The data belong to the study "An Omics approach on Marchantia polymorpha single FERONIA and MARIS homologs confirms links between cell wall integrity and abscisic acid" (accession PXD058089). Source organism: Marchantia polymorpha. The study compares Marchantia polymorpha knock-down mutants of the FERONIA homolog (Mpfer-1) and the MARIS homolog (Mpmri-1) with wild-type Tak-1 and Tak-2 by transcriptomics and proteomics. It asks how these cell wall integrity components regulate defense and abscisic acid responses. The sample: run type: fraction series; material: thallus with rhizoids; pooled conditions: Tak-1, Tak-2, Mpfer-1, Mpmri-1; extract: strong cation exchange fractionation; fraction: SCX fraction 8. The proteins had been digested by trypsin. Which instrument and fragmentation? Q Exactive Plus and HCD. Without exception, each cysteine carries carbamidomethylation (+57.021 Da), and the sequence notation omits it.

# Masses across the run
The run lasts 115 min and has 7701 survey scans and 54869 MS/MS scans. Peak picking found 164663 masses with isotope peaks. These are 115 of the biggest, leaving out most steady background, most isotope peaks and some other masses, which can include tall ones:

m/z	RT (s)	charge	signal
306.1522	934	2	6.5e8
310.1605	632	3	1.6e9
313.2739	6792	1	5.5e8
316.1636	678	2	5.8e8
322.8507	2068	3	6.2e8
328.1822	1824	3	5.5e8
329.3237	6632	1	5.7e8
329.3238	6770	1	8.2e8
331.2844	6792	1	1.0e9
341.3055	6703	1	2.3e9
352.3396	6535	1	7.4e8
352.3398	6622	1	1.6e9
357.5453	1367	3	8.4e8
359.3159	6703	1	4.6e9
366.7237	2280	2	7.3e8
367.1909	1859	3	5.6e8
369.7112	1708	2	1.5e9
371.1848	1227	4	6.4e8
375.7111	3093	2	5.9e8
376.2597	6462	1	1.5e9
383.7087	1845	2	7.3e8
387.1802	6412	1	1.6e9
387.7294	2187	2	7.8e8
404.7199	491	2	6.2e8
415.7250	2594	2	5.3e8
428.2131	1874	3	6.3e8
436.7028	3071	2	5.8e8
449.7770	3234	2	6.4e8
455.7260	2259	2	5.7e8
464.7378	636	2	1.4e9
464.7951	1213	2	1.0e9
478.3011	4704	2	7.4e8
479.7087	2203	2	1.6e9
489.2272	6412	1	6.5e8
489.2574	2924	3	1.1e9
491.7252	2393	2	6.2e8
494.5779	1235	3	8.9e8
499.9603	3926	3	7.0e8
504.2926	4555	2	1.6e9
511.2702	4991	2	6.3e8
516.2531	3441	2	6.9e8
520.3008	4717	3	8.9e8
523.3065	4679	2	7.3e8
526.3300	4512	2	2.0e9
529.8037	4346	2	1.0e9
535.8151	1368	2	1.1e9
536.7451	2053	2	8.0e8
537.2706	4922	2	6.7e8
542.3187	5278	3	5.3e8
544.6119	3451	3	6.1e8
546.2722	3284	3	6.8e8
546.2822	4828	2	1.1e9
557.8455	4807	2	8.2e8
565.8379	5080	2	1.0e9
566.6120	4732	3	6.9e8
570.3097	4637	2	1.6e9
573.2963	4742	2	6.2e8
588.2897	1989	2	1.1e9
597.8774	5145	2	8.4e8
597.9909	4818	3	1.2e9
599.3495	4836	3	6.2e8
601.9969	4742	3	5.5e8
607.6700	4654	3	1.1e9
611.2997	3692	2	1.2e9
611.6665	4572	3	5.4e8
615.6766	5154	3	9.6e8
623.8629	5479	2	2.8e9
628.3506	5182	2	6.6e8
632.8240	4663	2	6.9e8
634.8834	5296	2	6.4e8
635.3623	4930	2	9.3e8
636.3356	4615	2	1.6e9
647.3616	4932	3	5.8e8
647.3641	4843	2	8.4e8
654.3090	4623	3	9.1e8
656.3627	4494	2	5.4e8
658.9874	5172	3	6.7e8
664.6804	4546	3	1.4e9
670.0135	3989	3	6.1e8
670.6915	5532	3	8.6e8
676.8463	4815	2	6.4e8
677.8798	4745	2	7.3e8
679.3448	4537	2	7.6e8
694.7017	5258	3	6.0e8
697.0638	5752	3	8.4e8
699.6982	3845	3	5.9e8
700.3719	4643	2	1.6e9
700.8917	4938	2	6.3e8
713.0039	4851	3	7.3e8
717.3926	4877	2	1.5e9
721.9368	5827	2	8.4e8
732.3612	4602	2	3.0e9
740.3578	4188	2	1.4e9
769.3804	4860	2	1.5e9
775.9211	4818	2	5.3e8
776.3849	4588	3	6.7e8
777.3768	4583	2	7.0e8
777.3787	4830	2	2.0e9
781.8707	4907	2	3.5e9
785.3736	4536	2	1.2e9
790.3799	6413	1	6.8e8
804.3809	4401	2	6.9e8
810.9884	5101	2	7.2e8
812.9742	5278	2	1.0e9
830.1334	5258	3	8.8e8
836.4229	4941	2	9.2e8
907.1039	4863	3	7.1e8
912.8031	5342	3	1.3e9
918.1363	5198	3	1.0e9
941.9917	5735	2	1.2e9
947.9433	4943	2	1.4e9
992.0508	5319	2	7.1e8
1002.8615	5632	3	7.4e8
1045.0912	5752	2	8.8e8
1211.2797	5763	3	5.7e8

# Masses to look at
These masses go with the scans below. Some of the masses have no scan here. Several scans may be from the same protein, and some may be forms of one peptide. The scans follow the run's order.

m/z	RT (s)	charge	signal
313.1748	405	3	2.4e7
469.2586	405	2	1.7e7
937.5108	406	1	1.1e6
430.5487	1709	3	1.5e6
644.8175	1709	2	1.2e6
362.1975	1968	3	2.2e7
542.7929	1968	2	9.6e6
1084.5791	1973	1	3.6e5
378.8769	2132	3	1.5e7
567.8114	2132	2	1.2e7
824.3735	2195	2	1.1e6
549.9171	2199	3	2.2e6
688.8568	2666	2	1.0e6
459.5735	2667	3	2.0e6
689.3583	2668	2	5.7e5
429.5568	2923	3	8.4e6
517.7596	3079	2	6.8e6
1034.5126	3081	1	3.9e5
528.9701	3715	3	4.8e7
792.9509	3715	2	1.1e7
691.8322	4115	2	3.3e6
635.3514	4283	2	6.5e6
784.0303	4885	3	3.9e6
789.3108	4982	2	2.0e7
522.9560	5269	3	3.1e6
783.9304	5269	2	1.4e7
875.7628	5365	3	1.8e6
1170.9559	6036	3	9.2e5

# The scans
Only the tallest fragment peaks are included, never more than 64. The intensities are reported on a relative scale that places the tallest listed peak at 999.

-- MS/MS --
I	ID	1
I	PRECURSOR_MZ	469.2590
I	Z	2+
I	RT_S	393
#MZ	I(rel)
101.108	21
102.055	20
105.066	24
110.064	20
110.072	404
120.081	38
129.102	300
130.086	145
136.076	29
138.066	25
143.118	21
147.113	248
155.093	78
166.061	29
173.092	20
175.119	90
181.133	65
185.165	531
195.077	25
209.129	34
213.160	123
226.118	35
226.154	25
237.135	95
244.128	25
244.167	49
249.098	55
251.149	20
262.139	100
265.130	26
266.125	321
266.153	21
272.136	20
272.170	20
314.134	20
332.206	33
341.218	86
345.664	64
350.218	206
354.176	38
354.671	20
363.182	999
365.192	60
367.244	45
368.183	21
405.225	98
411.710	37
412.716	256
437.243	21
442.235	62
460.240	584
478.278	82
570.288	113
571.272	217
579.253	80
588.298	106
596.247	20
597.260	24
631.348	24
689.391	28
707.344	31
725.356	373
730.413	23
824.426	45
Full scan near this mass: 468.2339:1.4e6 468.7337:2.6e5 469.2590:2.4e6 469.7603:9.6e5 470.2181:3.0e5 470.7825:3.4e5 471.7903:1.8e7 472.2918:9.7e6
Peak identities:
y1: 147.113
y2: 262.139
y4: 460.240
y5: 588.298
y6: 725.356
y7: 824.426
y7(2+): 412.716
b2: 213.160
b3: 350.218
b4: 478.278
y1-H2O: 129.102
y1-NH3: 130.086
y2-H2O: 244.128
y5-H2O: 570.288
y5-NH3: 571.272
y6-H2O: 707.344
y6-H2O(2+): 354.176
y6-NH3(2+): 354.671
b3-H2O: 332.206
a2: 185.165
internal QP: 226.118
internal VH: 237.135
internal HQ: 266.125
internal PTD: 314.134
internal VHQ: 365.192
Imm-K: 101.108
Imm-H: 110.072
Assignment: IVHQPTDK
Conf.: 0.99
Source protein: Ribulose bisphosphate carboxylase small subunit, chloroplastic (RBCS, A0A176WD83)

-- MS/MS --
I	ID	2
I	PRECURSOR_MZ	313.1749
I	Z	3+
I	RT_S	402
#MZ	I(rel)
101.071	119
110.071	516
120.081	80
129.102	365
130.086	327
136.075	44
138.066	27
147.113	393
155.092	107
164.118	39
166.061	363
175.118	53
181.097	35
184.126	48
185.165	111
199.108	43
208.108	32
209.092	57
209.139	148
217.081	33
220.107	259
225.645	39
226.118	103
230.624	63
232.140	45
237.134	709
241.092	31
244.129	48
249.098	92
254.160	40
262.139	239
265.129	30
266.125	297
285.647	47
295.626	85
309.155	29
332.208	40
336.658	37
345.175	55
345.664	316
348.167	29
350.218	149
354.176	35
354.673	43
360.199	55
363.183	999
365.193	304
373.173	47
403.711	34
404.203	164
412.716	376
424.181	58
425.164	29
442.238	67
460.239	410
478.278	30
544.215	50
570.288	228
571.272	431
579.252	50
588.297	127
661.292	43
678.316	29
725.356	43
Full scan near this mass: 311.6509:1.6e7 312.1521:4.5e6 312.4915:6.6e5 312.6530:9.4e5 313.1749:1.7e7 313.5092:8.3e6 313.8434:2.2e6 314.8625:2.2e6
Same neutral mass as scan 1, at another charge and at about the same time. The peaks in common include that scan's b3, b4, y1, y2, y4, y5, y6 and y7(2+).
Peak identities:
y1: 147.113
y2: 262.139
y3: 363.183
y4: 460.239
y4(2+): 230.624
y5: 588.297
y6: 725.356
y7(2+): 412.716
b3: 350.218
b4: 478.278
y1-H2O: 129.102
y1-NH3: 130.086
y2-H2O: 244.129
y3-H2O: 345.175
y5-H2O: 570.288
y5-NH3: 571.272
y5-H2O(2+): 285.647
y6-H2O(2+): 354.176
y6-NH3(2+): 354.673
y7-H2O(2+): 403.711
y7-NH3(2+): 404.203
b3-H2O: 332.208
a2: 185.165
internal PT-H2O: 181.097
internal PT: 199.108
internal VH-CO: 209.139
internal TD: 217.081
internal QP: 226.118
internal VH: 237.134
internal HQ: 266.125
internal VHQ: 365.193
Imm-Q: 101.071
Imm-H: 110.071
Assignment: IVHQPTDK
Conf.: 0.99
Source protein: Ribulose bisphosphate carboxylase small subunit, chloroplastic (RBCS, A0A176WD83)

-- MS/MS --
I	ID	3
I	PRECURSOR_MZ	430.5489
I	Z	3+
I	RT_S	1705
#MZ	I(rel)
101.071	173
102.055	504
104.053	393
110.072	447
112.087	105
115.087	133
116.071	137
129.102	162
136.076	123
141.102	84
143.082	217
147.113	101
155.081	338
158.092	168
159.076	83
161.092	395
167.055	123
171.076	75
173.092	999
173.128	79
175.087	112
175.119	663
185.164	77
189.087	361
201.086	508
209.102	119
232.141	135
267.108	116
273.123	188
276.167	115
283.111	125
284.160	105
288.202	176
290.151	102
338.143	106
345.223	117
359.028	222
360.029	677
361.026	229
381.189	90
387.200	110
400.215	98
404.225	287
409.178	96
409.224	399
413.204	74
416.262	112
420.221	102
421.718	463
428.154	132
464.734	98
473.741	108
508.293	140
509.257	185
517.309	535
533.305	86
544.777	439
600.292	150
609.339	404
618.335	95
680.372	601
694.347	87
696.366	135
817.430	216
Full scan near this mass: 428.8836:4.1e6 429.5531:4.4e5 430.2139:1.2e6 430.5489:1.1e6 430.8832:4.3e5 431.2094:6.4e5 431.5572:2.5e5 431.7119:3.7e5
Peak identities:
y1: 175.119
y2: 232.141
y3: 345.223
y4: 508.293
y5: 609.339
y6: 680.372
y7: 817.430
y7(2+): 409.224
y8(2+): 473.741
y9(2+): 509.257
y10(2+): 544.777
b2: 201.086
y1-NH3: 158.092
y7-H2O(2+): 400.215
y8-H2O(2+): 464.734
y11-H2O(2+): 600.292
a2: 173.092
internal AA-CO: 115.087
internal AA: 143.082
internal HA: 209.102
internal EH: 267.108
internal AEH: 338.143
Imm-E: 102.055
Imm-H: 110.072
Imm-R-NH3: 112.087
Imm-Y: 136.076
Assignment: AEAAEHATYLGR with an M+1 precursor
Conf.: 0.90

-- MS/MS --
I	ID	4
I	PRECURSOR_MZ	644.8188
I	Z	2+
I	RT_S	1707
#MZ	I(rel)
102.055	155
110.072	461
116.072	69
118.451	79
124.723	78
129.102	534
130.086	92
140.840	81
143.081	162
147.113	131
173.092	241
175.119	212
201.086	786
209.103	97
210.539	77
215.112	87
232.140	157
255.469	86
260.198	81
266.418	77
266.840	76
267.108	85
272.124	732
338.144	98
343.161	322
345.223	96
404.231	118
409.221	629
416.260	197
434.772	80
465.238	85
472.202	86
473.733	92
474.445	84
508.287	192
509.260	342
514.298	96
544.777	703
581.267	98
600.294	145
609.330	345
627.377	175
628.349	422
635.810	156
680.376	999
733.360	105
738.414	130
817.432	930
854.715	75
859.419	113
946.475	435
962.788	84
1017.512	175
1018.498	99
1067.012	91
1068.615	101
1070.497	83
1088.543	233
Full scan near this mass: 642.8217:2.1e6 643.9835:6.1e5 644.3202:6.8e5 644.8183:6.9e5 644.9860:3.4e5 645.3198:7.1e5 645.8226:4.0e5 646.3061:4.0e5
Peak identities:
y1: 175.119
y2: 232.140
y3: 345.223
y4: 508.287
y5: 609.330
y6: 680.376
y7: 817.432
y7(2+): 409.221
y8: 946.475
y9: 1017.512
y9(2+): 509.260
y10: 1088.543
y10(2+): 544.777
b2: 201.086
b3: 272.124
b4: 343.161
b5: 472.202
y2-NH3: 215.112
y11-H2O(2+): 600.294
a2: 173.092
precursor-H2O(2+): 635.810
internal AA: 143.081
internal HA: 209.103
internal EH: 267.108
internal AEH: 338.144
Imm-E: 102.055
Imm-H: 110.072
Assignment: AEAAEHATYLGR
Conf.: 0.90

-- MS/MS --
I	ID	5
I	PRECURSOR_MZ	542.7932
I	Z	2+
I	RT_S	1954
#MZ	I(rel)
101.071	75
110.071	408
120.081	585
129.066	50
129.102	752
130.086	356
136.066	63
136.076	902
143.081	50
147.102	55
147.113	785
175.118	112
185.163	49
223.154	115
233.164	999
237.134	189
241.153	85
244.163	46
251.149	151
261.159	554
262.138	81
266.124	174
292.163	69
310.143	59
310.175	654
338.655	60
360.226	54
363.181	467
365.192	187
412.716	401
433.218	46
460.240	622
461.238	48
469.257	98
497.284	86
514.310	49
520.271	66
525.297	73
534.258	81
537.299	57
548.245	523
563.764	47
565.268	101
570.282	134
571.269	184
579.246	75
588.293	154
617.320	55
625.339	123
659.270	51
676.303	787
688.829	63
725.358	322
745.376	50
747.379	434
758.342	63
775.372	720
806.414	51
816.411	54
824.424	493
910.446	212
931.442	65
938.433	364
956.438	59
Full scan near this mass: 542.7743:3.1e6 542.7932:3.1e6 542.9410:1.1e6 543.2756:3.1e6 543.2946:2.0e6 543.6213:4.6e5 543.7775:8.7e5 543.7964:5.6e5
Against scan 1, the neutral mass is about 147.07 Da heavier. Shared peaks include that scan's y1, y2, y4, y5, y6, y7 and y7(2+). Shifted by that mass: scan 1's b2 to 360.226 (b3 here), b3 to 497.284 (b4 here), b4 to 625.339 (b5 here).
Peak identities:
y1: 147.113
y2: 262.138
y3: 363.181
y4: 460.240
y5: 588.293
y6: 725.358
y7: 824.424
y7(2+): 412.716
y8(2+): 469.257
b2: 261.159
b3: 360.226
b4: 497.284
b5: 625.339
y1-H2O: 129.102
y1-NH3: 130.086
y5-H2O: 570.282
y5-NH3: 571.269
b7-NH3: 806.414
a2: 233.164
internal VH: 237.134
internal HQ: 266.124
internal VHQ: 365.192
Imm-Q: 101.071
Imm-H: 110.071
Imm-F: 120.081
Assignment: FIVHQPTDK
Conf.: 0.99
Source protein: Ribulose bisphosphate carboxylase small subunit, chloroplastic (RBCS, A0A176WD83)

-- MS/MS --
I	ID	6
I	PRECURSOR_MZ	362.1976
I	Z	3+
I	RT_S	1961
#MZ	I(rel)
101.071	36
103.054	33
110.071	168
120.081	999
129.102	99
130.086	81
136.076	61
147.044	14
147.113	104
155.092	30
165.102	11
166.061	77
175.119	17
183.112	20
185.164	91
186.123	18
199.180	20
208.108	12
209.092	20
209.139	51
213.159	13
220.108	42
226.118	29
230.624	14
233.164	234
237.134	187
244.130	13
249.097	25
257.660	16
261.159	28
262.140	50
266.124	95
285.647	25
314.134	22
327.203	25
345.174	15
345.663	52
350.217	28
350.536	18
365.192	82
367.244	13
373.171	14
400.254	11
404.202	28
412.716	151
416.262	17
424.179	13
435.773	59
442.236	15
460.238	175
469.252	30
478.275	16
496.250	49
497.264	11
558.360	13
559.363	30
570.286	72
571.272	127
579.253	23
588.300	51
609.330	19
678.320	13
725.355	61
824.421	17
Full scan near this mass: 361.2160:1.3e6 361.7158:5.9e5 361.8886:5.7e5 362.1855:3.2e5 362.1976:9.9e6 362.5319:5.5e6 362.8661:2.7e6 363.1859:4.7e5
The same neutral mass as scan 5, in a different charge state and at about the same time. Shared peaks include that scan's y1, y2, y4, y5, y6, y7, y7(2+) and y8(2+).
Peak identities:
y1: 147.113
y2: 262.140
y4: 460.238
y4(2+): 230.624
y5: 588.300
y6: 725.355
y7: 824.421
y7(2+): 412.716
y8(2+): 469.252
b2: 261.159
y1-H2O: 129.102
y1-NH3: 130.086
y2-H2O: 244.130
y3-H2O: 345.174
y5-H2O: 570.286
y5-NH3: 571.272
y5-H2O(2+): 285.647
y7-NH3(2+): 404.202
a2: 233.164
internal IV-CO: 185.164
internal VH-CO: 209.139
internal IV: 213.159
internal QP: 226.118
internal VH: 237.134
internal HQ: 266.124
internal PTD: 314.134
internal IVH: 350.217
internal VHQ: 365.192
internal IVHQ: 478.275
Imm-Q: 101.071
Imm-H: 110.071
Imm-F: 120.081
Assignment: FIVHQPTDK
Conf.: 0.99
Source protein: Ribulose bisphosphate carboxylase small subunit, chloroplastic (RBCS, A0A176WD83)

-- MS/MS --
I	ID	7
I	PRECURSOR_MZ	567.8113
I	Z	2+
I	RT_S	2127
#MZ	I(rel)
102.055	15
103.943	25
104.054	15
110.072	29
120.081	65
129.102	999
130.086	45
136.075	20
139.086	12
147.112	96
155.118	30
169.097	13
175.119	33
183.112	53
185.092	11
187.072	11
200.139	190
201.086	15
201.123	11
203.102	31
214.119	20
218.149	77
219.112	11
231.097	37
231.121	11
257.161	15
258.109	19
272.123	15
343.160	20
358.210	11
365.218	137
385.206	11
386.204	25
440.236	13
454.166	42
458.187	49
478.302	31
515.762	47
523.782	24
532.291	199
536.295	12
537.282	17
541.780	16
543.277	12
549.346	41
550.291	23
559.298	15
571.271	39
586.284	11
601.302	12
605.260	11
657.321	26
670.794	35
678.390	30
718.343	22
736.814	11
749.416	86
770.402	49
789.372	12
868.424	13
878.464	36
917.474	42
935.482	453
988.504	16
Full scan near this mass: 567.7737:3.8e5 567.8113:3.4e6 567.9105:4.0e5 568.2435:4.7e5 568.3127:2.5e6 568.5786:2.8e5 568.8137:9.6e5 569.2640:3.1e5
Peak identities:
y1: 147.112
y2: 218.149
y3: 365.218
y4: 478.302
y7: 749.416
y8: 878.464
y9: 935.482
y10(2+): 532.291
b2: 200.139
b3: 257.161
b4: 386.204
b6: 586.284
b7: 657.321
b8: 770.402
b9: 917.474
b10: 988.504
y1-H2O: 129.102
y1-NH3: 130.086
y2-NH3: 201.123
y10-NH3(2+): 523.782
b2-NH3: 183.112
a4: 358.210
precursor-NH3(2+): 559.298
internal GE: 187.072
internal EA: 201.086
internal FA: 219.112
internal GEA: 258.109
internal AEA: 272.123
internal AEAI: 385.206
Imm-E: 102.055
Imm-F: 120.081
Assignment: AKGEAEAIFAK
Conf.: 0.99
Source protein: Band 7 domain-containing protein (AXG93_4485s1080, A0A176WH56)

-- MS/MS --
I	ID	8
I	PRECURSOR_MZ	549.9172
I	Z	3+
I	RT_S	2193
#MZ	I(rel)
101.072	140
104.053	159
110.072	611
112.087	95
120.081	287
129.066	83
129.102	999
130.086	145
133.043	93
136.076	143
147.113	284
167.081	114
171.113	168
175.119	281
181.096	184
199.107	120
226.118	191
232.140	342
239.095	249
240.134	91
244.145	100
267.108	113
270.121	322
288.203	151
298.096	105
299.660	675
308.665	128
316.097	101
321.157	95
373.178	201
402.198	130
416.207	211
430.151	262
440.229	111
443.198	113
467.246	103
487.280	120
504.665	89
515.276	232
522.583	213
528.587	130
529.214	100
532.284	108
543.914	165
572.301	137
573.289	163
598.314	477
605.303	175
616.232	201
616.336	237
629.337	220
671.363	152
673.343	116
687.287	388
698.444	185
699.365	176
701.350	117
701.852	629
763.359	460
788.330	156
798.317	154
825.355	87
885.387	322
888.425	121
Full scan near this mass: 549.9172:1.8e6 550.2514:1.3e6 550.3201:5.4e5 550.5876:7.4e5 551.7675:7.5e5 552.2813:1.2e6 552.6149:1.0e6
Peak identities:
y2: 270.121
y3: 430.151
y4: 529.214
y6: 687.287
y7: 788.330
y8: 885.387
y8(2+): 443.198
b3: 416.207
b4: 515.276
b5(2+): 308.665
b6: 763.359
b2-NH3(2+): 120.081
b5-H2O: 598.314
b5-H2O(2+): 299.660
b6-CH4SO: 699.365
b6-H2O(2+): 373.178
a4: 487.280
precursor-CH4SO(3+): 528.587
precursor-H2O(3+): 543.914
Imm-M: 104.053
Imm-H: 110.072
Imm-R-NH3: 112.087
Imm-C(cam): 133.043
Assignment: RVCVTM[Oxidation]PTASVCHN
Conf.: 0.99
Source protein: Photosystem II 5 kDa protein, chloroplastic (AXG93_1543s1160, A0A176VXH0)

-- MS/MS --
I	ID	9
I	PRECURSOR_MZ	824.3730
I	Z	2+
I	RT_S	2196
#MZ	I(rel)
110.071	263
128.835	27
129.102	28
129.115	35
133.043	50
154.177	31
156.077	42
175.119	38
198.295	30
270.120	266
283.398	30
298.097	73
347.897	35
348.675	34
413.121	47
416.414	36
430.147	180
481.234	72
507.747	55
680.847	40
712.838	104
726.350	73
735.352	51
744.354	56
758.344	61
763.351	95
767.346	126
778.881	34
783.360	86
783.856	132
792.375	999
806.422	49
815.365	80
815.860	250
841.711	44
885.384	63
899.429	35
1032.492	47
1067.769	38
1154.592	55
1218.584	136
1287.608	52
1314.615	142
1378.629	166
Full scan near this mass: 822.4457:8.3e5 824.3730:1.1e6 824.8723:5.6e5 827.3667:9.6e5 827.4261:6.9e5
Same neutral mass as scan 8, at another charge and at about the same time. Shared peaks include scan 8's b6, y2, y3 and y8.
Peak identities:
y2: 270.120
y3: 430.147
y8: 885.384
b6: 763.351
b8(2+): 481.234
b9: 1032.492
b11: 1218.584
b12: 1378.629
b13(2+): 758.344
y3-NH3: 413.121
b9-H2O(2+): 507.747
b11-CH4SO: 1154.592
a1: 129.115
precursor-CH4SO(2+): 792.375
precursor-H2O(2+): 815.365
precursor-NH3(2+): 815.860
internal CH: 298.097
Imm-H: 110.071
Imm-C(cam): 133.043
Assignment: RVCVTM[Oxidation]PTASVCHN
Conf.: 0.90
Source protein: Photosystem II 5 kDa protein, chloroplastic (AXG93_1543s1160, A0A176VXH0)

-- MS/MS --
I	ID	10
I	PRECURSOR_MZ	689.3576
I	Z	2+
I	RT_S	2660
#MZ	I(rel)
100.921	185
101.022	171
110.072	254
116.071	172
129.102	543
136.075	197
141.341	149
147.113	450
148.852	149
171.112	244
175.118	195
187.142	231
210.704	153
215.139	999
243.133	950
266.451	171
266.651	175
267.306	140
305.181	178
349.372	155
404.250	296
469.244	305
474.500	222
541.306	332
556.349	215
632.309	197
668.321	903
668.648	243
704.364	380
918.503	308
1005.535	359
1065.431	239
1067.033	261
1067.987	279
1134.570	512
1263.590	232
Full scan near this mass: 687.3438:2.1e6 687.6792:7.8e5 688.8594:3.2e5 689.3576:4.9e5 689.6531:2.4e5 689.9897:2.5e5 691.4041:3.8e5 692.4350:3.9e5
Peak identities:
y1: 147.113
y3: 305.181
y4: 404.250
y5: 541.306
y6: 704.364
y8: 918.503
y9: 1005.535
y10: 1134.570
y11(2+): 632.309
b2: 243.133
y1-H2O: 129.102
a2: 215.139
Imm-H: 110.072
Imm-Y: 136.075
Assignment: IEESTLYHVSAK with an M+1 precursor
Conf.: 0.99
Source protein: GH10 domain-containing protein (AXG93_4123s1050, A0A176WJE0)

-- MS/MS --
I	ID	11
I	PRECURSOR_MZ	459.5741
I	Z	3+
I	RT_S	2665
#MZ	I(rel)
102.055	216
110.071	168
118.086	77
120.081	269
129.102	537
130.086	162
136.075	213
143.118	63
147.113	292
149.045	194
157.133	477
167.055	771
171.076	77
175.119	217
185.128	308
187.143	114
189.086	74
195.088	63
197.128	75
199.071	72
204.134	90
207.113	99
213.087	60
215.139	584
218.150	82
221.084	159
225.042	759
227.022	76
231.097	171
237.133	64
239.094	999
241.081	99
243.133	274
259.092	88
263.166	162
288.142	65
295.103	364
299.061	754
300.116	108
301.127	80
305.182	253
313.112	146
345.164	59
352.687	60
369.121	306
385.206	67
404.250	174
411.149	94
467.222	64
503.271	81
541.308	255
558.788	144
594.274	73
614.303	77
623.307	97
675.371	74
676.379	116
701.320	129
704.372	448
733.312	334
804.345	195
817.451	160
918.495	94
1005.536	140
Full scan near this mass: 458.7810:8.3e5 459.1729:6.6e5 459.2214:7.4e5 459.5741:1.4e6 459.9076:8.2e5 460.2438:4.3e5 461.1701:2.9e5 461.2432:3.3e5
Peak identities:
y1: 147.113
y2: 218.150
y3: 305.182
y4: 404.250
y5: 541.308
y6: 704.372
y6(2+): 352.687
y7: 817.451
y8: 918.495
y9: 1005.536
y9(2+): 503.271
b2: 243.133
y1-H2O: 129.102
y1-NH3: 130.086
y10-H2O(2+): 558.788
y11-H2O(2+): 623.307
a2: 215.139
Imm-E: 102.055
Imm-H: 110.071
Imm-Y: 136.075
Assignment: IEESTLYHVSAK
Conf.: 0.99
Source protein: GH10 domain-containing protein (AXG93_4123s1050, A0A176WJE0)

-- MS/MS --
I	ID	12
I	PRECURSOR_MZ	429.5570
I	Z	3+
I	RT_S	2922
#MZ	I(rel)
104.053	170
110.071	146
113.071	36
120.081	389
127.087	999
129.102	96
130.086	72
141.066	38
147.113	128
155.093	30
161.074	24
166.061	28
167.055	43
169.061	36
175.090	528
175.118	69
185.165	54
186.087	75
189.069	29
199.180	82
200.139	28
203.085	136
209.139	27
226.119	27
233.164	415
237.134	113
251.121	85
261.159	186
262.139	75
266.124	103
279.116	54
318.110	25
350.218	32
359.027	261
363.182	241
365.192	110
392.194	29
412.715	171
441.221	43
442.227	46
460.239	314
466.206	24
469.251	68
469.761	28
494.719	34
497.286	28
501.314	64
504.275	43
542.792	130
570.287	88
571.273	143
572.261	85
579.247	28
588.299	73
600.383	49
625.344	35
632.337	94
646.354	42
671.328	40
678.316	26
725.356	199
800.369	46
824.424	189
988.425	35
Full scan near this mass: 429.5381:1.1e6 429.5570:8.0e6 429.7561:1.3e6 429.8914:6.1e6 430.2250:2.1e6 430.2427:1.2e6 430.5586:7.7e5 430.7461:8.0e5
Against scan 5, the neutral mass is about 202.08 Da heavier. The peaks in common include that scan's y1, y2, y3, y4, y5, y6, y7 and y7(2+).
Peak identities:
y1: 147.113
y2: 262.139
y3: 363.182
y4: 460.239
y5: 588.299
y6: 725.356
y7: 824.424
y7(2+): 412.715
y9(2+): 542.792
b2: 203.085
y1-H2O: 129.102
y1-NH3: 130.086
y4-H2O: 442.227
y5-H2O: 570.287
y5-NH3: 571.273
a2: 175.090
internal VH-CO: 209.139
internal QP: 226.119
internal FI-CO: 233.164
internal VH: 237.134
internal MF-CO: 251.121
internal FI: 261.159
internal HQ: 266.124
internal MF: 279.116
internal IVH: 350.218
internal VHQ: 365.192
internal FIVH: 497.286
Imm-M: 104.053
Imm-H: 110.071
Imm-F: 120.081
Assignment: AMFIVHQPTDK
Conf.: 0.99
Source protein: Ribulose bisphosphate carboxylase small subunit, chloroplastic (RBCS, A0A176WD83)

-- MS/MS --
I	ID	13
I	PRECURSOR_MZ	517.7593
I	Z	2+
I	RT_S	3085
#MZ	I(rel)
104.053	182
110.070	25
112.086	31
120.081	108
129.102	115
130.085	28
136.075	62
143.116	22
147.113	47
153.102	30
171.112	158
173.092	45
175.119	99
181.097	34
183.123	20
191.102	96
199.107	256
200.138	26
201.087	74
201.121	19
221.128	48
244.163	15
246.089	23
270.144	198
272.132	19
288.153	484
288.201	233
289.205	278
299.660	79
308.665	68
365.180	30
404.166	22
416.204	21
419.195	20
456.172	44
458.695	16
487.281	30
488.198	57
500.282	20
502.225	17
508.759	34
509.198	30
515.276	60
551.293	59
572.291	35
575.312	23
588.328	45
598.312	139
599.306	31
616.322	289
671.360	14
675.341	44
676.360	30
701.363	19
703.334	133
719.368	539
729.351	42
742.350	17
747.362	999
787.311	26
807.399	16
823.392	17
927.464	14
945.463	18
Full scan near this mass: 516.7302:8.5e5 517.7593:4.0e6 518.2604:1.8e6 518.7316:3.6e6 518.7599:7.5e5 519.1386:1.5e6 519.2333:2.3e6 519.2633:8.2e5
Relative to scan 8, the neutral mass is about 613.23 Da lighter. Recurring here: that scan's b3, b4 and b5(2+).
Peak identities:
y2: 191.102
y3: 288.153
y4: 419.195
b3: 416.204
b4: 515.276
b5: 616.322
b5(2+): 308.665
b6: 747.362
b8: 945.463
y2-H2O: 173.092
y3-H2O: 270.144
b5-H2O: 598.312
b5-H2O(2+): 299.660
b6-H2O: 729.351
b6-H2O(2+): 365.180
a4: 487.281
a5: 588.328
a6: 719.368
internal PT-CO: 171.112
internal PT-H2O: 181.097
internal PT: 199.107
internal VT: 201.121
Imm-M: 104.053
Imm-R-NH3: 112.086
Assignment: RVCVTMPTA
Conf.: 0.99
Source protein: Photosystem II 5 kDa protein, chloroplastic (AXG93_1543s1160, A0A176VXH0)

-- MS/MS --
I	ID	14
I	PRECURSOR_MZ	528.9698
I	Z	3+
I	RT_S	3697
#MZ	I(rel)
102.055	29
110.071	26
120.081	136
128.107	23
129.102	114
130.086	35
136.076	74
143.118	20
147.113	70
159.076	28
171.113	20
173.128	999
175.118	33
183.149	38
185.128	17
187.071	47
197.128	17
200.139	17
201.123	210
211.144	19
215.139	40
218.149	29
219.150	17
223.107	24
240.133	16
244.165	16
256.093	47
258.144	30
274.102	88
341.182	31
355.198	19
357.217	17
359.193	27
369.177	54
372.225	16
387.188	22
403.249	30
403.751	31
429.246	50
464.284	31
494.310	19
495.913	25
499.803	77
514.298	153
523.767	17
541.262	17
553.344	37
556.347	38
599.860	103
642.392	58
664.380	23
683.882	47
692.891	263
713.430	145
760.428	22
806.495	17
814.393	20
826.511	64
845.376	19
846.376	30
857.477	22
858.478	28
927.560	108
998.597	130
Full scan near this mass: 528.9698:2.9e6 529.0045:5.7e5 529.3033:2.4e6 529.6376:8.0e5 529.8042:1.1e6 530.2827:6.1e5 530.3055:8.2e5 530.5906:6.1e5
Peak identities:
y1: 147.113
y2: 218.149
y5: 514.298
y6: 642.392
y7: 713.430
y7(2+): 357.217
y8: 826.511
y9: 927.560
y9(2+): 464.284
y10: 998.597
y10(2+): 499.803
y11(2+): 556.347
y12(2+): 599.860
y13(2+): 664.380
y14(2+): 692.891
b2: 201.123
b3: 258.144
b4: 387.188
y1-H2O: 129.102
y1-NH3: 130.086
y2-H2O: 200.139
y14-H2O(2+): 683.882
b3-H2O: 240.133
b4-H2O: 369.177
a2: 173.128
a4: 359.193
internal LG-CO: 143.118
internal GE-CO: 159.076
internal LG: 171.113
internal IA: 185.128
internal GE: 187.071
internal TI-H2O: 197.128
internal TI: 215.139
internal GES-H2O: 256.093
internal GES: 274.102
Imm-E: 102.055
Assignment: SLGESIATIAKPAQAK
Conf.: 0.99
Source protein: Cytosol aminopeptidase domain-containing protein (AXG93_1154s2100, A0A176WSD8)

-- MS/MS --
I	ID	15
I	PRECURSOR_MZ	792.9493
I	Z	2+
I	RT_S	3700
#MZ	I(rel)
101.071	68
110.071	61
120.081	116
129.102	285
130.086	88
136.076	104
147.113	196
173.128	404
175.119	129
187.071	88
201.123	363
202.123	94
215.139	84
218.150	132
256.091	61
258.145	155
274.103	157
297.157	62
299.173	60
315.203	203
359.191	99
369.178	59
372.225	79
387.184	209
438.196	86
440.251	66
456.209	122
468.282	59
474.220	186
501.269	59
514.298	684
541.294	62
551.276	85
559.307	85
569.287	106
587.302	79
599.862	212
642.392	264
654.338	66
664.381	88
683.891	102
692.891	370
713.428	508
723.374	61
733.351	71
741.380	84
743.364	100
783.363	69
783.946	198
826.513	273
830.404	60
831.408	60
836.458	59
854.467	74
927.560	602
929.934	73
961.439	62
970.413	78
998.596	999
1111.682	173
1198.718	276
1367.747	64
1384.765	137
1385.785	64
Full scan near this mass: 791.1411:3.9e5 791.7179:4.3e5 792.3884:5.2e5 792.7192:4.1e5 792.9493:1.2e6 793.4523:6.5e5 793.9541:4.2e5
Same neutral mass as scan 14, at another charge and at about the same time. The peaks in common include that scan's y6, y7, y8, y9, y10, y12(2+), y13(2+) and y14(2+).
Peak identities:
y1: 147.113
y2: 218.150
y5: 514.298
y6: 642.392
y7: 713.428
y8: 826.513
y9: 927.560
y10: 998.596
y11: 1111.682
y12: 1198.718
y12(2+): 599.862
y13(2+): 664.381
y14: 1384.765
y14(2+): 692.891
b2: 201.123
b3: 258.145
b4: 387.184
b5: 474.220
b6: 587.302
b14: 1367.747
y1-H2O: 129.102
y1-NH3: 130.086
y14-H2O(2+): 683.891
b4-H2O: 369.178
b5-H2O: 456.209
b6-H2O: 569.287
b8-H2O: 741.380
b9-H2O: 854.467
a2: 173.128
a4: 359.191
a6: 559.307
precursor-H2O(2+): 783.946
internal GE: 187.071
internal TI: 215.139
internal GES-H2O: 256.091
internal GES: 274.103
internal PAQ: 297.157
Imm-Q: 101.071
Assignment: SLGESIATIAKPAQAK
Conf.: 0.99
Source protein: Cytosol aminopeptidase domain-containing protein (AXG93_1154s2100, A0A176WSD8)

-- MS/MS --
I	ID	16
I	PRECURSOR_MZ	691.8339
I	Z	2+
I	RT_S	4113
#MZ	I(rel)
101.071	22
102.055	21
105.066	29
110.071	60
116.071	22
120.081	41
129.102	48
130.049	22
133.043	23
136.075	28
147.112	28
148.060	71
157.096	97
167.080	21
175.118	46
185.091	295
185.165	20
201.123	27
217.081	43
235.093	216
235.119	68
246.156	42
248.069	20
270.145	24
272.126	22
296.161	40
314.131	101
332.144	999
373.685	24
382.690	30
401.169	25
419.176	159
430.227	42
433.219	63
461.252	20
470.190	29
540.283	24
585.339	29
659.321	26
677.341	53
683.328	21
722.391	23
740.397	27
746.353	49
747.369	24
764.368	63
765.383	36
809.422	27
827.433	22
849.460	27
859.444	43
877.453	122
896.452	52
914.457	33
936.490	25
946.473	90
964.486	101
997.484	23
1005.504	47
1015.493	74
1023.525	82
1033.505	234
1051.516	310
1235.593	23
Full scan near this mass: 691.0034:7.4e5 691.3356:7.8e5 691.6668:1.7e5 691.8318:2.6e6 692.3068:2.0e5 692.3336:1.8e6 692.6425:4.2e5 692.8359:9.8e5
Peak identities:
y1: 148.060
y2: 235.093
y3: 332.144
y4: 419.176
b2: 235.119
b4: 433.219
b6: 677.341
b7: 764.368
b7(2+): 382.690
b8: 877.453
b9: 964.486
b10: 1051.516
b12: 1235.593
y1-H2O: 130.049
y2-H2O: 217.081
y3-H2O: 314.131
y4-H2O: 401.169
b6-H2O: 659.321
b7-H2O: 746.353
b7-H2O(2+): 373.685
b8-H2O: 859.444
b8-H2O(2+): 430.227
b9-H2O: 946.473
b10-H2O: 1033.505
a8: 849.460
a9: 936.490
a10: 1023.525
precursor-NH3(2+): 683.328
internal SP-CO: 157.096
internal SP-H2O: 167.080
internal SP: 185.091
internal SL: 201.123
internal SSP: 272.126
internal PPT: 296.161
internal PPTPF: 540.283
Imm-E: 102.055
Imm-H: 110.071
Imm-F: 120.081
Assignment: HPPTPFSLSSPSE
Conf.: 0.99
Source protein: Band 7 domain-containing protein (AXG93_4485s1080, A0A176WH56)

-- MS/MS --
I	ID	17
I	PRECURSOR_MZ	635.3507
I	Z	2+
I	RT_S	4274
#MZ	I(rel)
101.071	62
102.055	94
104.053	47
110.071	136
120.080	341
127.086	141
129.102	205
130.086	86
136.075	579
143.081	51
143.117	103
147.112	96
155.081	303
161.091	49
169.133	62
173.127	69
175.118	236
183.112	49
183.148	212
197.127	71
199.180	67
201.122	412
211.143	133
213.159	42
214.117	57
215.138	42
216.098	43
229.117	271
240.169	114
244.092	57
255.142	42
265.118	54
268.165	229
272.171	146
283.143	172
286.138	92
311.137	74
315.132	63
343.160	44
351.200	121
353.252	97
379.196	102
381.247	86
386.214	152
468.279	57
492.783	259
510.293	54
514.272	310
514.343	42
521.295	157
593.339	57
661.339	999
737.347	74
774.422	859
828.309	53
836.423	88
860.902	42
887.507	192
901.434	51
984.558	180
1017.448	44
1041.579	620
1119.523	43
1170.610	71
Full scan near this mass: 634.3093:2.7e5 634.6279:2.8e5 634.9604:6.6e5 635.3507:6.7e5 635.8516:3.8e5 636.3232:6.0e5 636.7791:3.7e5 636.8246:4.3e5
Peak identities:
y1: 175.118
y2: 272.171
y3: 386.214
y4: 514.272
y5: 661.339
y6: 774.422
y7: 887.507
y8: 984.558
y8(2+): 492.783
y9: 1041.579
y9(2+): 521.295
b2: 229.117
b3: 286.138
y2-NH3: 255.142
a2: 201.122
internal GP-CO: 127.086
internal GP: 155.081
internal PI-CO: 183.148
internal PI: 211.143
internal GPI: 268.165
internal GPIL: 381.247
Imm-Q: 101.071
Imm-E: 102.055
Imm-F: 120.080
Assignment: VEGPILFQNPR
Conf.: 0.99
Source protein: GH10 domain-containing protein (AXG93_4123s1050, A0A176WJE0)

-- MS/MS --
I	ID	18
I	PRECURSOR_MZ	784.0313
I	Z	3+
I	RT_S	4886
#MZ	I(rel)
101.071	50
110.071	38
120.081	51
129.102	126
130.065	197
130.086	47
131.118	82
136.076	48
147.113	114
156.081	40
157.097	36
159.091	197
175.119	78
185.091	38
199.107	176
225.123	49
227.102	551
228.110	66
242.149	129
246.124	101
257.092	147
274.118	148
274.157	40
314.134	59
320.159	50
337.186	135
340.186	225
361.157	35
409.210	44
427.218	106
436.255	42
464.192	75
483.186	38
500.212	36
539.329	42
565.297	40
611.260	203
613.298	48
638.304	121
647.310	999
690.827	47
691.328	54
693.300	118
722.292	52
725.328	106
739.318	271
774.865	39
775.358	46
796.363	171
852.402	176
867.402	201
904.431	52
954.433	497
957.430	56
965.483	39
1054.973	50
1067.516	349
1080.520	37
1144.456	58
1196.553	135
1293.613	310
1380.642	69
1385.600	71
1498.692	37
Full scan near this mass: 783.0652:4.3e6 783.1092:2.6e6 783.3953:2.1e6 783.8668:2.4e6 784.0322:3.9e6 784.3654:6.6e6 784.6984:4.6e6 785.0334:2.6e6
Peak identities:
y1: 175.119
y3: 464.192
y4: 611.260
y5: 739.318
y6: 852.402
y7: 965.483
y8: 1080.520
y11: 1380.642
y17(2+): 1054.973
b2: 242.149
b12: 1385.600
b12(2+): 693.300
b13: 1498.692
y5-NH3: 722.292
y5-H2O(2+): 361.157
b2-NH3: 225.123
Imm-Q: 101.071
Imm-H: 110.071
Imm-F: 120.081
Imm-Y: 136.076
Assignment: LQGELHYENADDLLQFCER
Conf.: 0.99
Source protein: GH10 domain-containing protein (AXG93_4123s1050, A0A176WJE0)

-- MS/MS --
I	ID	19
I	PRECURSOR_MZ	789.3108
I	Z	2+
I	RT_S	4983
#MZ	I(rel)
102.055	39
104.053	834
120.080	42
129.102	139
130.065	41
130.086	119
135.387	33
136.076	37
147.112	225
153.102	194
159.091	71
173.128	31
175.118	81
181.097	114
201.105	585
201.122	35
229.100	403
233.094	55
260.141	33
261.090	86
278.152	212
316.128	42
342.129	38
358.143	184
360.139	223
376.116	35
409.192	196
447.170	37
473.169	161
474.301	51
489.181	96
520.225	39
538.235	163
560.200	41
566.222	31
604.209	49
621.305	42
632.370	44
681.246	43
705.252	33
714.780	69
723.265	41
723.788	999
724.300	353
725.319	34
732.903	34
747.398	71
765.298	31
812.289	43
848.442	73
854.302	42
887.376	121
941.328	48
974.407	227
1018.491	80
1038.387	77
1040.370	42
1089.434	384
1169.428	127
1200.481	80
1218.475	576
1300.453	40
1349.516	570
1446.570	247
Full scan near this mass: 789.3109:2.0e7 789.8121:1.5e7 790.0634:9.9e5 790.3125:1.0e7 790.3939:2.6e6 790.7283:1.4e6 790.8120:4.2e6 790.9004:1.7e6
Peak identities:
y1: 147.112
y2: 278.152
y3: 409.192
y4: 538.235
y6: 887.376
y7: 974.407
y8: 1089.434
y9: 1218.475
y10: 1349.516
y11: 1446.570
y11(2+): 723.788
b2: 229.100
b3: 360.139
b4: 489.181
b5: 604.209
b7: 854.302
b9: 1169.428
b10: 1300.453
y1-H2O: 129.102
y1-NH3: 130.086
y2-H2O: 260.141
y4-H2O: 520.225
y11-H2O(2+): 714.780
b3-H2O: 342.129
a2: 201.105
internal ME-CO: 233.094
internal ME: 261.090
internal WE: 316.128
internal PME: 358.143
internal MED: 376.116
internal WEM: 447.170
internal PMED: 473.169
internal PMEDS: 560.200
internal SYWE: 566.222
internal PMEDSY: 723.265
Imm-E: 102.055
Imm-M: 104.053
Imm-Y: 136.076
Imm-W: 159.091
Assignment: MPMEDSYWEMMK
Conf.: 0.99
Source protein: Cytosol aminopeptidase domain-containing protein (AXG93_1154s2100, A0A176WSD8)

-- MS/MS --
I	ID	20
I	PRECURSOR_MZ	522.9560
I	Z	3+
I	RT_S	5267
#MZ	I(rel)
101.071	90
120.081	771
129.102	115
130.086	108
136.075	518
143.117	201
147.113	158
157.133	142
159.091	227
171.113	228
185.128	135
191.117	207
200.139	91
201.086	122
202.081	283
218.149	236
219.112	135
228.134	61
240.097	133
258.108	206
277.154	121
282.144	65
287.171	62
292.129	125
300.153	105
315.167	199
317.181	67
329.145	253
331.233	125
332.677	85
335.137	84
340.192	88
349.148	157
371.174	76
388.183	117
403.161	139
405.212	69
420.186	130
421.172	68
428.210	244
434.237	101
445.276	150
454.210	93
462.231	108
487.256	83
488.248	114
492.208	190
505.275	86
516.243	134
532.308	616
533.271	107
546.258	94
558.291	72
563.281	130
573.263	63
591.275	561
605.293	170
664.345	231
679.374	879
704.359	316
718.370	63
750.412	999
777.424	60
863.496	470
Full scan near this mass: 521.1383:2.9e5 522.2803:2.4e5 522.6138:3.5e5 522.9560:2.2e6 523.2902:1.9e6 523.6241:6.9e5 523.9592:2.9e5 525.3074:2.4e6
Peak identities:
y1: 147.113
y2: 218.149
y3: 331.233
y4: 445.276
y5: 532.308
y6: 679.374
y6(2+): 340.192
y7: 750.412
y8: 863.496
b2: 171.113
b3: 300.153
b4: 428.210
b5: 591.275
b6: 704.359
y1-H2O: 129.102
y1-NH3: 130.086
y2-H2O: 200.139
b3-H2O: 282.144
b5-H2O: 573.263
a2: 143.117
a5: 563.281
internal LA-CO: 157.133
internal LA: 185.128
internal AF-CO: 191.117
internal AE: 201.086
internal SN: 202.081
internal AF: 219.112
internal NI: 228.134
internal EQ-H2O: 240.097
internal EQ: 258.108
internal YL: 277.154
internal QY: 292.129
internal SNI: 315.167
internal AEQ: 329.145
internal FSN: 349.148
internal EQY-H2O: 403.161
internal QYL: 405.212
internal AFSN: 420.186
internal EQY: 421.172
internal FSNI: 462.231
internal AEQY: 492.208
Imm-Q: 101.071
Imm-F: 120.081
Imm-Y: 136.075
Assignment: VAEQYLLAFSNIAK
Conf.: 0.99
Source protein: Band 7 domain-containing protein (AXG93_4485s1080, A0A176WH56)

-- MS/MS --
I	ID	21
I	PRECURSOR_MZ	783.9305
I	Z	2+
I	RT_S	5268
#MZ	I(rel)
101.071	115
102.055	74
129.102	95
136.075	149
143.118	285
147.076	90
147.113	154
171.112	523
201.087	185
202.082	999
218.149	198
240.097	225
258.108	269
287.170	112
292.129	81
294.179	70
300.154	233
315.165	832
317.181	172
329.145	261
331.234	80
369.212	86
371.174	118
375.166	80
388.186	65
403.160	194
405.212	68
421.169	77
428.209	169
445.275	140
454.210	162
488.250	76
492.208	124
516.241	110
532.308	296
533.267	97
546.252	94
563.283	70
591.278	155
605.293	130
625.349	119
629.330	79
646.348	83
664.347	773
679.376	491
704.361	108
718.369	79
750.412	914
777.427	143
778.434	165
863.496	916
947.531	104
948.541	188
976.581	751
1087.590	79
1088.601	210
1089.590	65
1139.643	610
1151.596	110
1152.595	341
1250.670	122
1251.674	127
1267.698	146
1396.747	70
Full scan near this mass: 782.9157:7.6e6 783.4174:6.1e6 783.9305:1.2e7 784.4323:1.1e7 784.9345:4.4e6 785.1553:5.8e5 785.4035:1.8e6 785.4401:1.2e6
The same neutral mass as scan 20, in a different charge state and at about the same time. Shared peaks include that scan's y1, y2, y3, y4, y5, y6, y7 and y8.
Peak identities:
y1: 147.113
y2: 218.149
y3: 331.234
y4: 445.275
y5: 532.308
y6: 679.376
y7: 750.412
y8: 863.496
y9: 976.581
y10: 1139.643
y11: 1267.698
y12: 1396.747
b2: 171.112
b3: 300.154
b4: 428.209
b5: 591.278
b6: 704.361
y1-H2O: 129.102
y11-NH3: 1250.670
y11-H2O(2+): 625.349
a2: 143.118
a5: 563.283
internal AE: 201.087
internal EQ-H2O: 240.097
internal EQ: 258.108
internal QY: 292.129
internal AEQ: 329.145
internal EQY-H2O: 403.160
internal QYL: 405.212
internal EQY: 421.169
internal AEQY: 492.208
Imm-Q: 101.071
Imm-E: 102.055
Imm-Y: 136.075
y11-NH3 iso1: 1251.674
Assignment: VAEQYLLAFSNIAK
Conf.: 0.99
Source protein: Band 7 domain-containing protein (AXG93_4485s1080, A0A176WH56)
Likely co-fragmented peptide: SNLVGM[Oxidation]GIIPLCFK [z=2] - b2 202.082, y2 294.179, b3 315.165, y3 454.210, y5 664.347, y6 777.427, y8 947.531, y10 1151.596

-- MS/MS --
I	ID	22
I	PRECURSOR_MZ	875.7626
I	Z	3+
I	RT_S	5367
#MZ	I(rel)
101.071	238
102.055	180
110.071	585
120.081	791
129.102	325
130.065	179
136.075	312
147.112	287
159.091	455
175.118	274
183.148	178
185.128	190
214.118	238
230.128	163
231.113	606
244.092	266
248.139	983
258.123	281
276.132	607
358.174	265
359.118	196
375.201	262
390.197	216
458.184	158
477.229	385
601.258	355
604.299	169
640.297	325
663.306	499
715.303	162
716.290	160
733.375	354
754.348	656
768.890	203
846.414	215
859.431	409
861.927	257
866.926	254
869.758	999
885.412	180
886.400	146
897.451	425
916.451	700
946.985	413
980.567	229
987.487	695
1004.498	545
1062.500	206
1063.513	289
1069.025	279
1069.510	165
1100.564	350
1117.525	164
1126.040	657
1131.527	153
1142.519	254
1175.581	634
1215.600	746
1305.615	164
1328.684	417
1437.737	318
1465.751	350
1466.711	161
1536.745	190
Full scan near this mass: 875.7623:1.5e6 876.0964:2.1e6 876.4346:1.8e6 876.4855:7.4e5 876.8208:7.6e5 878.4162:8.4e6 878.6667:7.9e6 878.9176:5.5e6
Peak identities:
y1: 147.112
y3: 390.197
y4: 477.229
y5: 663.306
y7: 859.431
y8: 916.451
y9: 987.487
y10: 1100.564
y11: 1215.600
y12: 1328.684
y13: 1465.751
y13(2+): 733.375
y14(2+): 768.890
y15(2+): 861.927
y16(2+): 897.451
y17(2+): 946.985
y18(2+): 1004.498
y19(2+): 1069.025
y20(2+): 1126.040
b2: 276.132
b3: 375.201
y1-H2O: 129.102
y20-NH3(2+): 1117.525
b2-H2O: 258.123
b3-NH3: 358.174
b5-NH3: 601.258
b6-H2O: 715.303
b6-NH3: 716.290
b8-H2O: 885.412
b8-NH3: 886.400
b10-H2O: 1142.519
b11-H2O(2+): 640.297
b13-H2O(2+): 754.348
b15-H2O(2+): 846.414
a1: 101.071
a2: 248.139
precursor-H2O(3+): 869.758
internal IA: 185.128
internal VN: 214.118
internal NE: 244.092
internal NED: 359.118
internal VNED: 458.184
Imm-E: 102.055
Imm-H: 110.071
Imm-F: 120.081
Imm-W: 159.091
Assignment: QFVNEDVAWAHLDIAGPVWSNEK
Conf.: 0.99
Source protein: Cytosol aminopeptidase domain-containing protein (AXG93_1154s2100, A0A176WSD8)

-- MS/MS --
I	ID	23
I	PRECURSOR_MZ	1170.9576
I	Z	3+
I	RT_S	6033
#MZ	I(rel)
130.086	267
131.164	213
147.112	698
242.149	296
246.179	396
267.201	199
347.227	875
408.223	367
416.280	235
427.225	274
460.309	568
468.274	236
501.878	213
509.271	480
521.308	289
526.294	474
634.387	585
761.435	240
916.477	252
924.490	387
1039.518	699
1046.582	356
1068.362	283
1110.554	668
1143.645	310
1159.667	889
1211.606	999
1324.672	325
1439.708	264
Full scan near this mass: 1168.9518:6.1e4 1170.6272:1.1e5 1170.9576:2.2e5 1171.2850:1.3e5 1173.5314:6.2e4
Peak identities:
y1: 147.112
y2: 246.179
y3: 347.227
y4: 460.309
y7: 761.435
y8: 924.490
y9: 1039.518
y10: 1110.554
y11: 1211.606
y12: 1324.672
b2: 242.149
b5: 526.294
b10: 1046.582
b11: 1159.667
y1-NH3: 130.086
b5-NH3: 509.271
b9-NH3: 916.477
internal PPNV: 408.223
internal PSVLA: 468.274
internal PPNVLL: 634.387
Assignment: QLVNAPPNVLLPSVLADEAENLTADYSDVLTVK with an M+2 precursor
Conf.: 0.80
Could also be: QLVNAPPNVLLPSVLADEAEN[Deamidated]LTADYSDVLTVK with an M+1 precursor (prob. 0.10)
The extra dalton could be deamidation or an isotope peak.
Source protein: Cytosol aminopeptidase domain-containing protein (AXG93_1154s2100, A0A176WSD8)

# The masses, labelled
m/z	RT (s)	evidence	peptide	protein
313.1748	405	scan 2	IVHQPTDK	RBCS
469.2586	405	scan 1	IVHQPTDK	RBCS
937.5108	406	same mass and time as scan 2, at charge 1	IVHQPTDK	RBCS
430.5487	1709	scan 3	AEAAEHATYLGR with an M+1 precursor	-
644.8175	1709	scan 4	AEAAEHATYLGR	-
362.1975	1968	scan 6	FIVHQPTDK	RBCS
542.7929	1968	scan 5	FIVHQPTDK	RBCS
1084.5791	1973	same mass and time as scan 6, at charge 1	FIVHQPTDK	RBCS
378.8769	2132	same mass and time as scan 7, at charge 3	AKGEAEAIFAK	Band 7 domain-containing protein (A0A176WH56)
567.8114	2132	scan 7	AKGEAEAIFAK	Band 7 domain-containing protein (A0A176WH56)
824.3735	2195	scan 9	RVCVTM[Oxidation]PTASVCHN	Photosystem II 5 kDa protein, chloroplastic (A0A176VXH0)
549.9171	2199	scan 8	RVCVTM[Oxidation]PTASVCHN	Photosystem II 5 kDa protein, chloroplastic (A0A176VXH0)
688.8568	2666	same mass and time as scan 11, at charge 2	IEESTLYHVSAK	GH10 domain-containing protein (A0A176WJE0)
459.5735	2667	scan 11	IEESTLYHVSAK	GH10 domain-containing protein (A0A176WJE0)
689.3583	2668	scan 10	IEESTLYHVSAK with an M+1 precursor	GH10 domain-containing protein (A0A176WJE0)
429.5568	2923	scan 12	AMFIVHQPTDK	RBCS
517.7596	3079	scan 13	RVCVTMPTA	Photosystem II 5 kDa protein, chloroplastic (A0A176VXH0)
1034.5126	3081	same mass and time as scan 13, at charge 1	RVCVTMPTA	Photosystem II 5 kDa protein, chloroplastic (A0A176VXH0)
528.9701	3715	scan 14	SLGESIATIAKPAQAK	Cytosol aminopeptidase domain-containing protein (A0A176WSD8)
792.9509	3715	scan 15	SLGESIATIAKPAQAK	Cytosol aminopeptidase domain-containing protein (A0A176WSD8)
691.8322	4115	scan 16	HPPTPFSLSSPSE	Band 7 domain-containing protein (A0A176WH56)
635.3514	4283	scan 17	VEGPILFQNPR	GH10 domain-containing protein (A0A176WJE0)
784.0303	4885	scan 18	LQGELHYENADDLLQFCER	GH10 domain-containing protein (A0A176WJE0)
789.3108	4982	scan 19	MPMEDSYWEMMK	Cytosol aminopeptidase domain-containing protein (A0A176WSD8)
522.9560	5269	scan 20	VAEQYLLAFSNIAK	Band 7 domain-containing protein (A0A176WH56)
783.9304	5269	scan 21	VAEQYLLAFSNIAK	Band 7 domain-containing protein (A0A176WH56)
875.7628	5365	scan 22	QFVNEDVAWAHLDIAGPVWSNEK	Cytosol aminopeptidase domain-containing protein (A0A176WSD8)
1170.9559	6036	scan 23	QLVNAPPNVLLPSVLADEAENLTADYSDVLTVK with an M+2 precursor (uncertain)	Cytosol aminopeptidase domain-containing protein (A0A176WSD8)

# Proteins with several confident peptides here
- Scans 1, 2, 5, 6 and 12: 3 peptides of Ribulose bisphosphate carboxylase small subunit, chloroplastic (RBCS, A0A176WD83). These scans cover residues 172-182 of its 182 residues.
- Scans 7, 16, 20 and 21: 3 peptides of Band 7 domain-containing protein (AXG93_4485s1080, A0A176WH56). These scans cover residues 362-372, 400-413 and 516-528 of its 528 residues.
- Scans 8, 9 and 13: 2 peptides of Photosystem II 5 kDa protein, chloroplastic (AXG93_1543s1160, A0A176VXH0). These scans cover residues 97-110 of its 110 residues.
- Scans 10, 11, 17 and 18: 3 peptides of GH10 domain-containing protein (AXG93_4123s1050, A0A176WJE0). These scans cover residues 305-316, 401-411 and 664-682 of its 960 residues.
- Scans 14, 15, 19, 22 and 23: 4 peptides of Cytosol aminopeptidase domain-containing protein (AXG93_1154s2100, A0A176WSD8). These scans cover residues 416-431, 511-543, 745-756 and 781-803 of its 824 residues.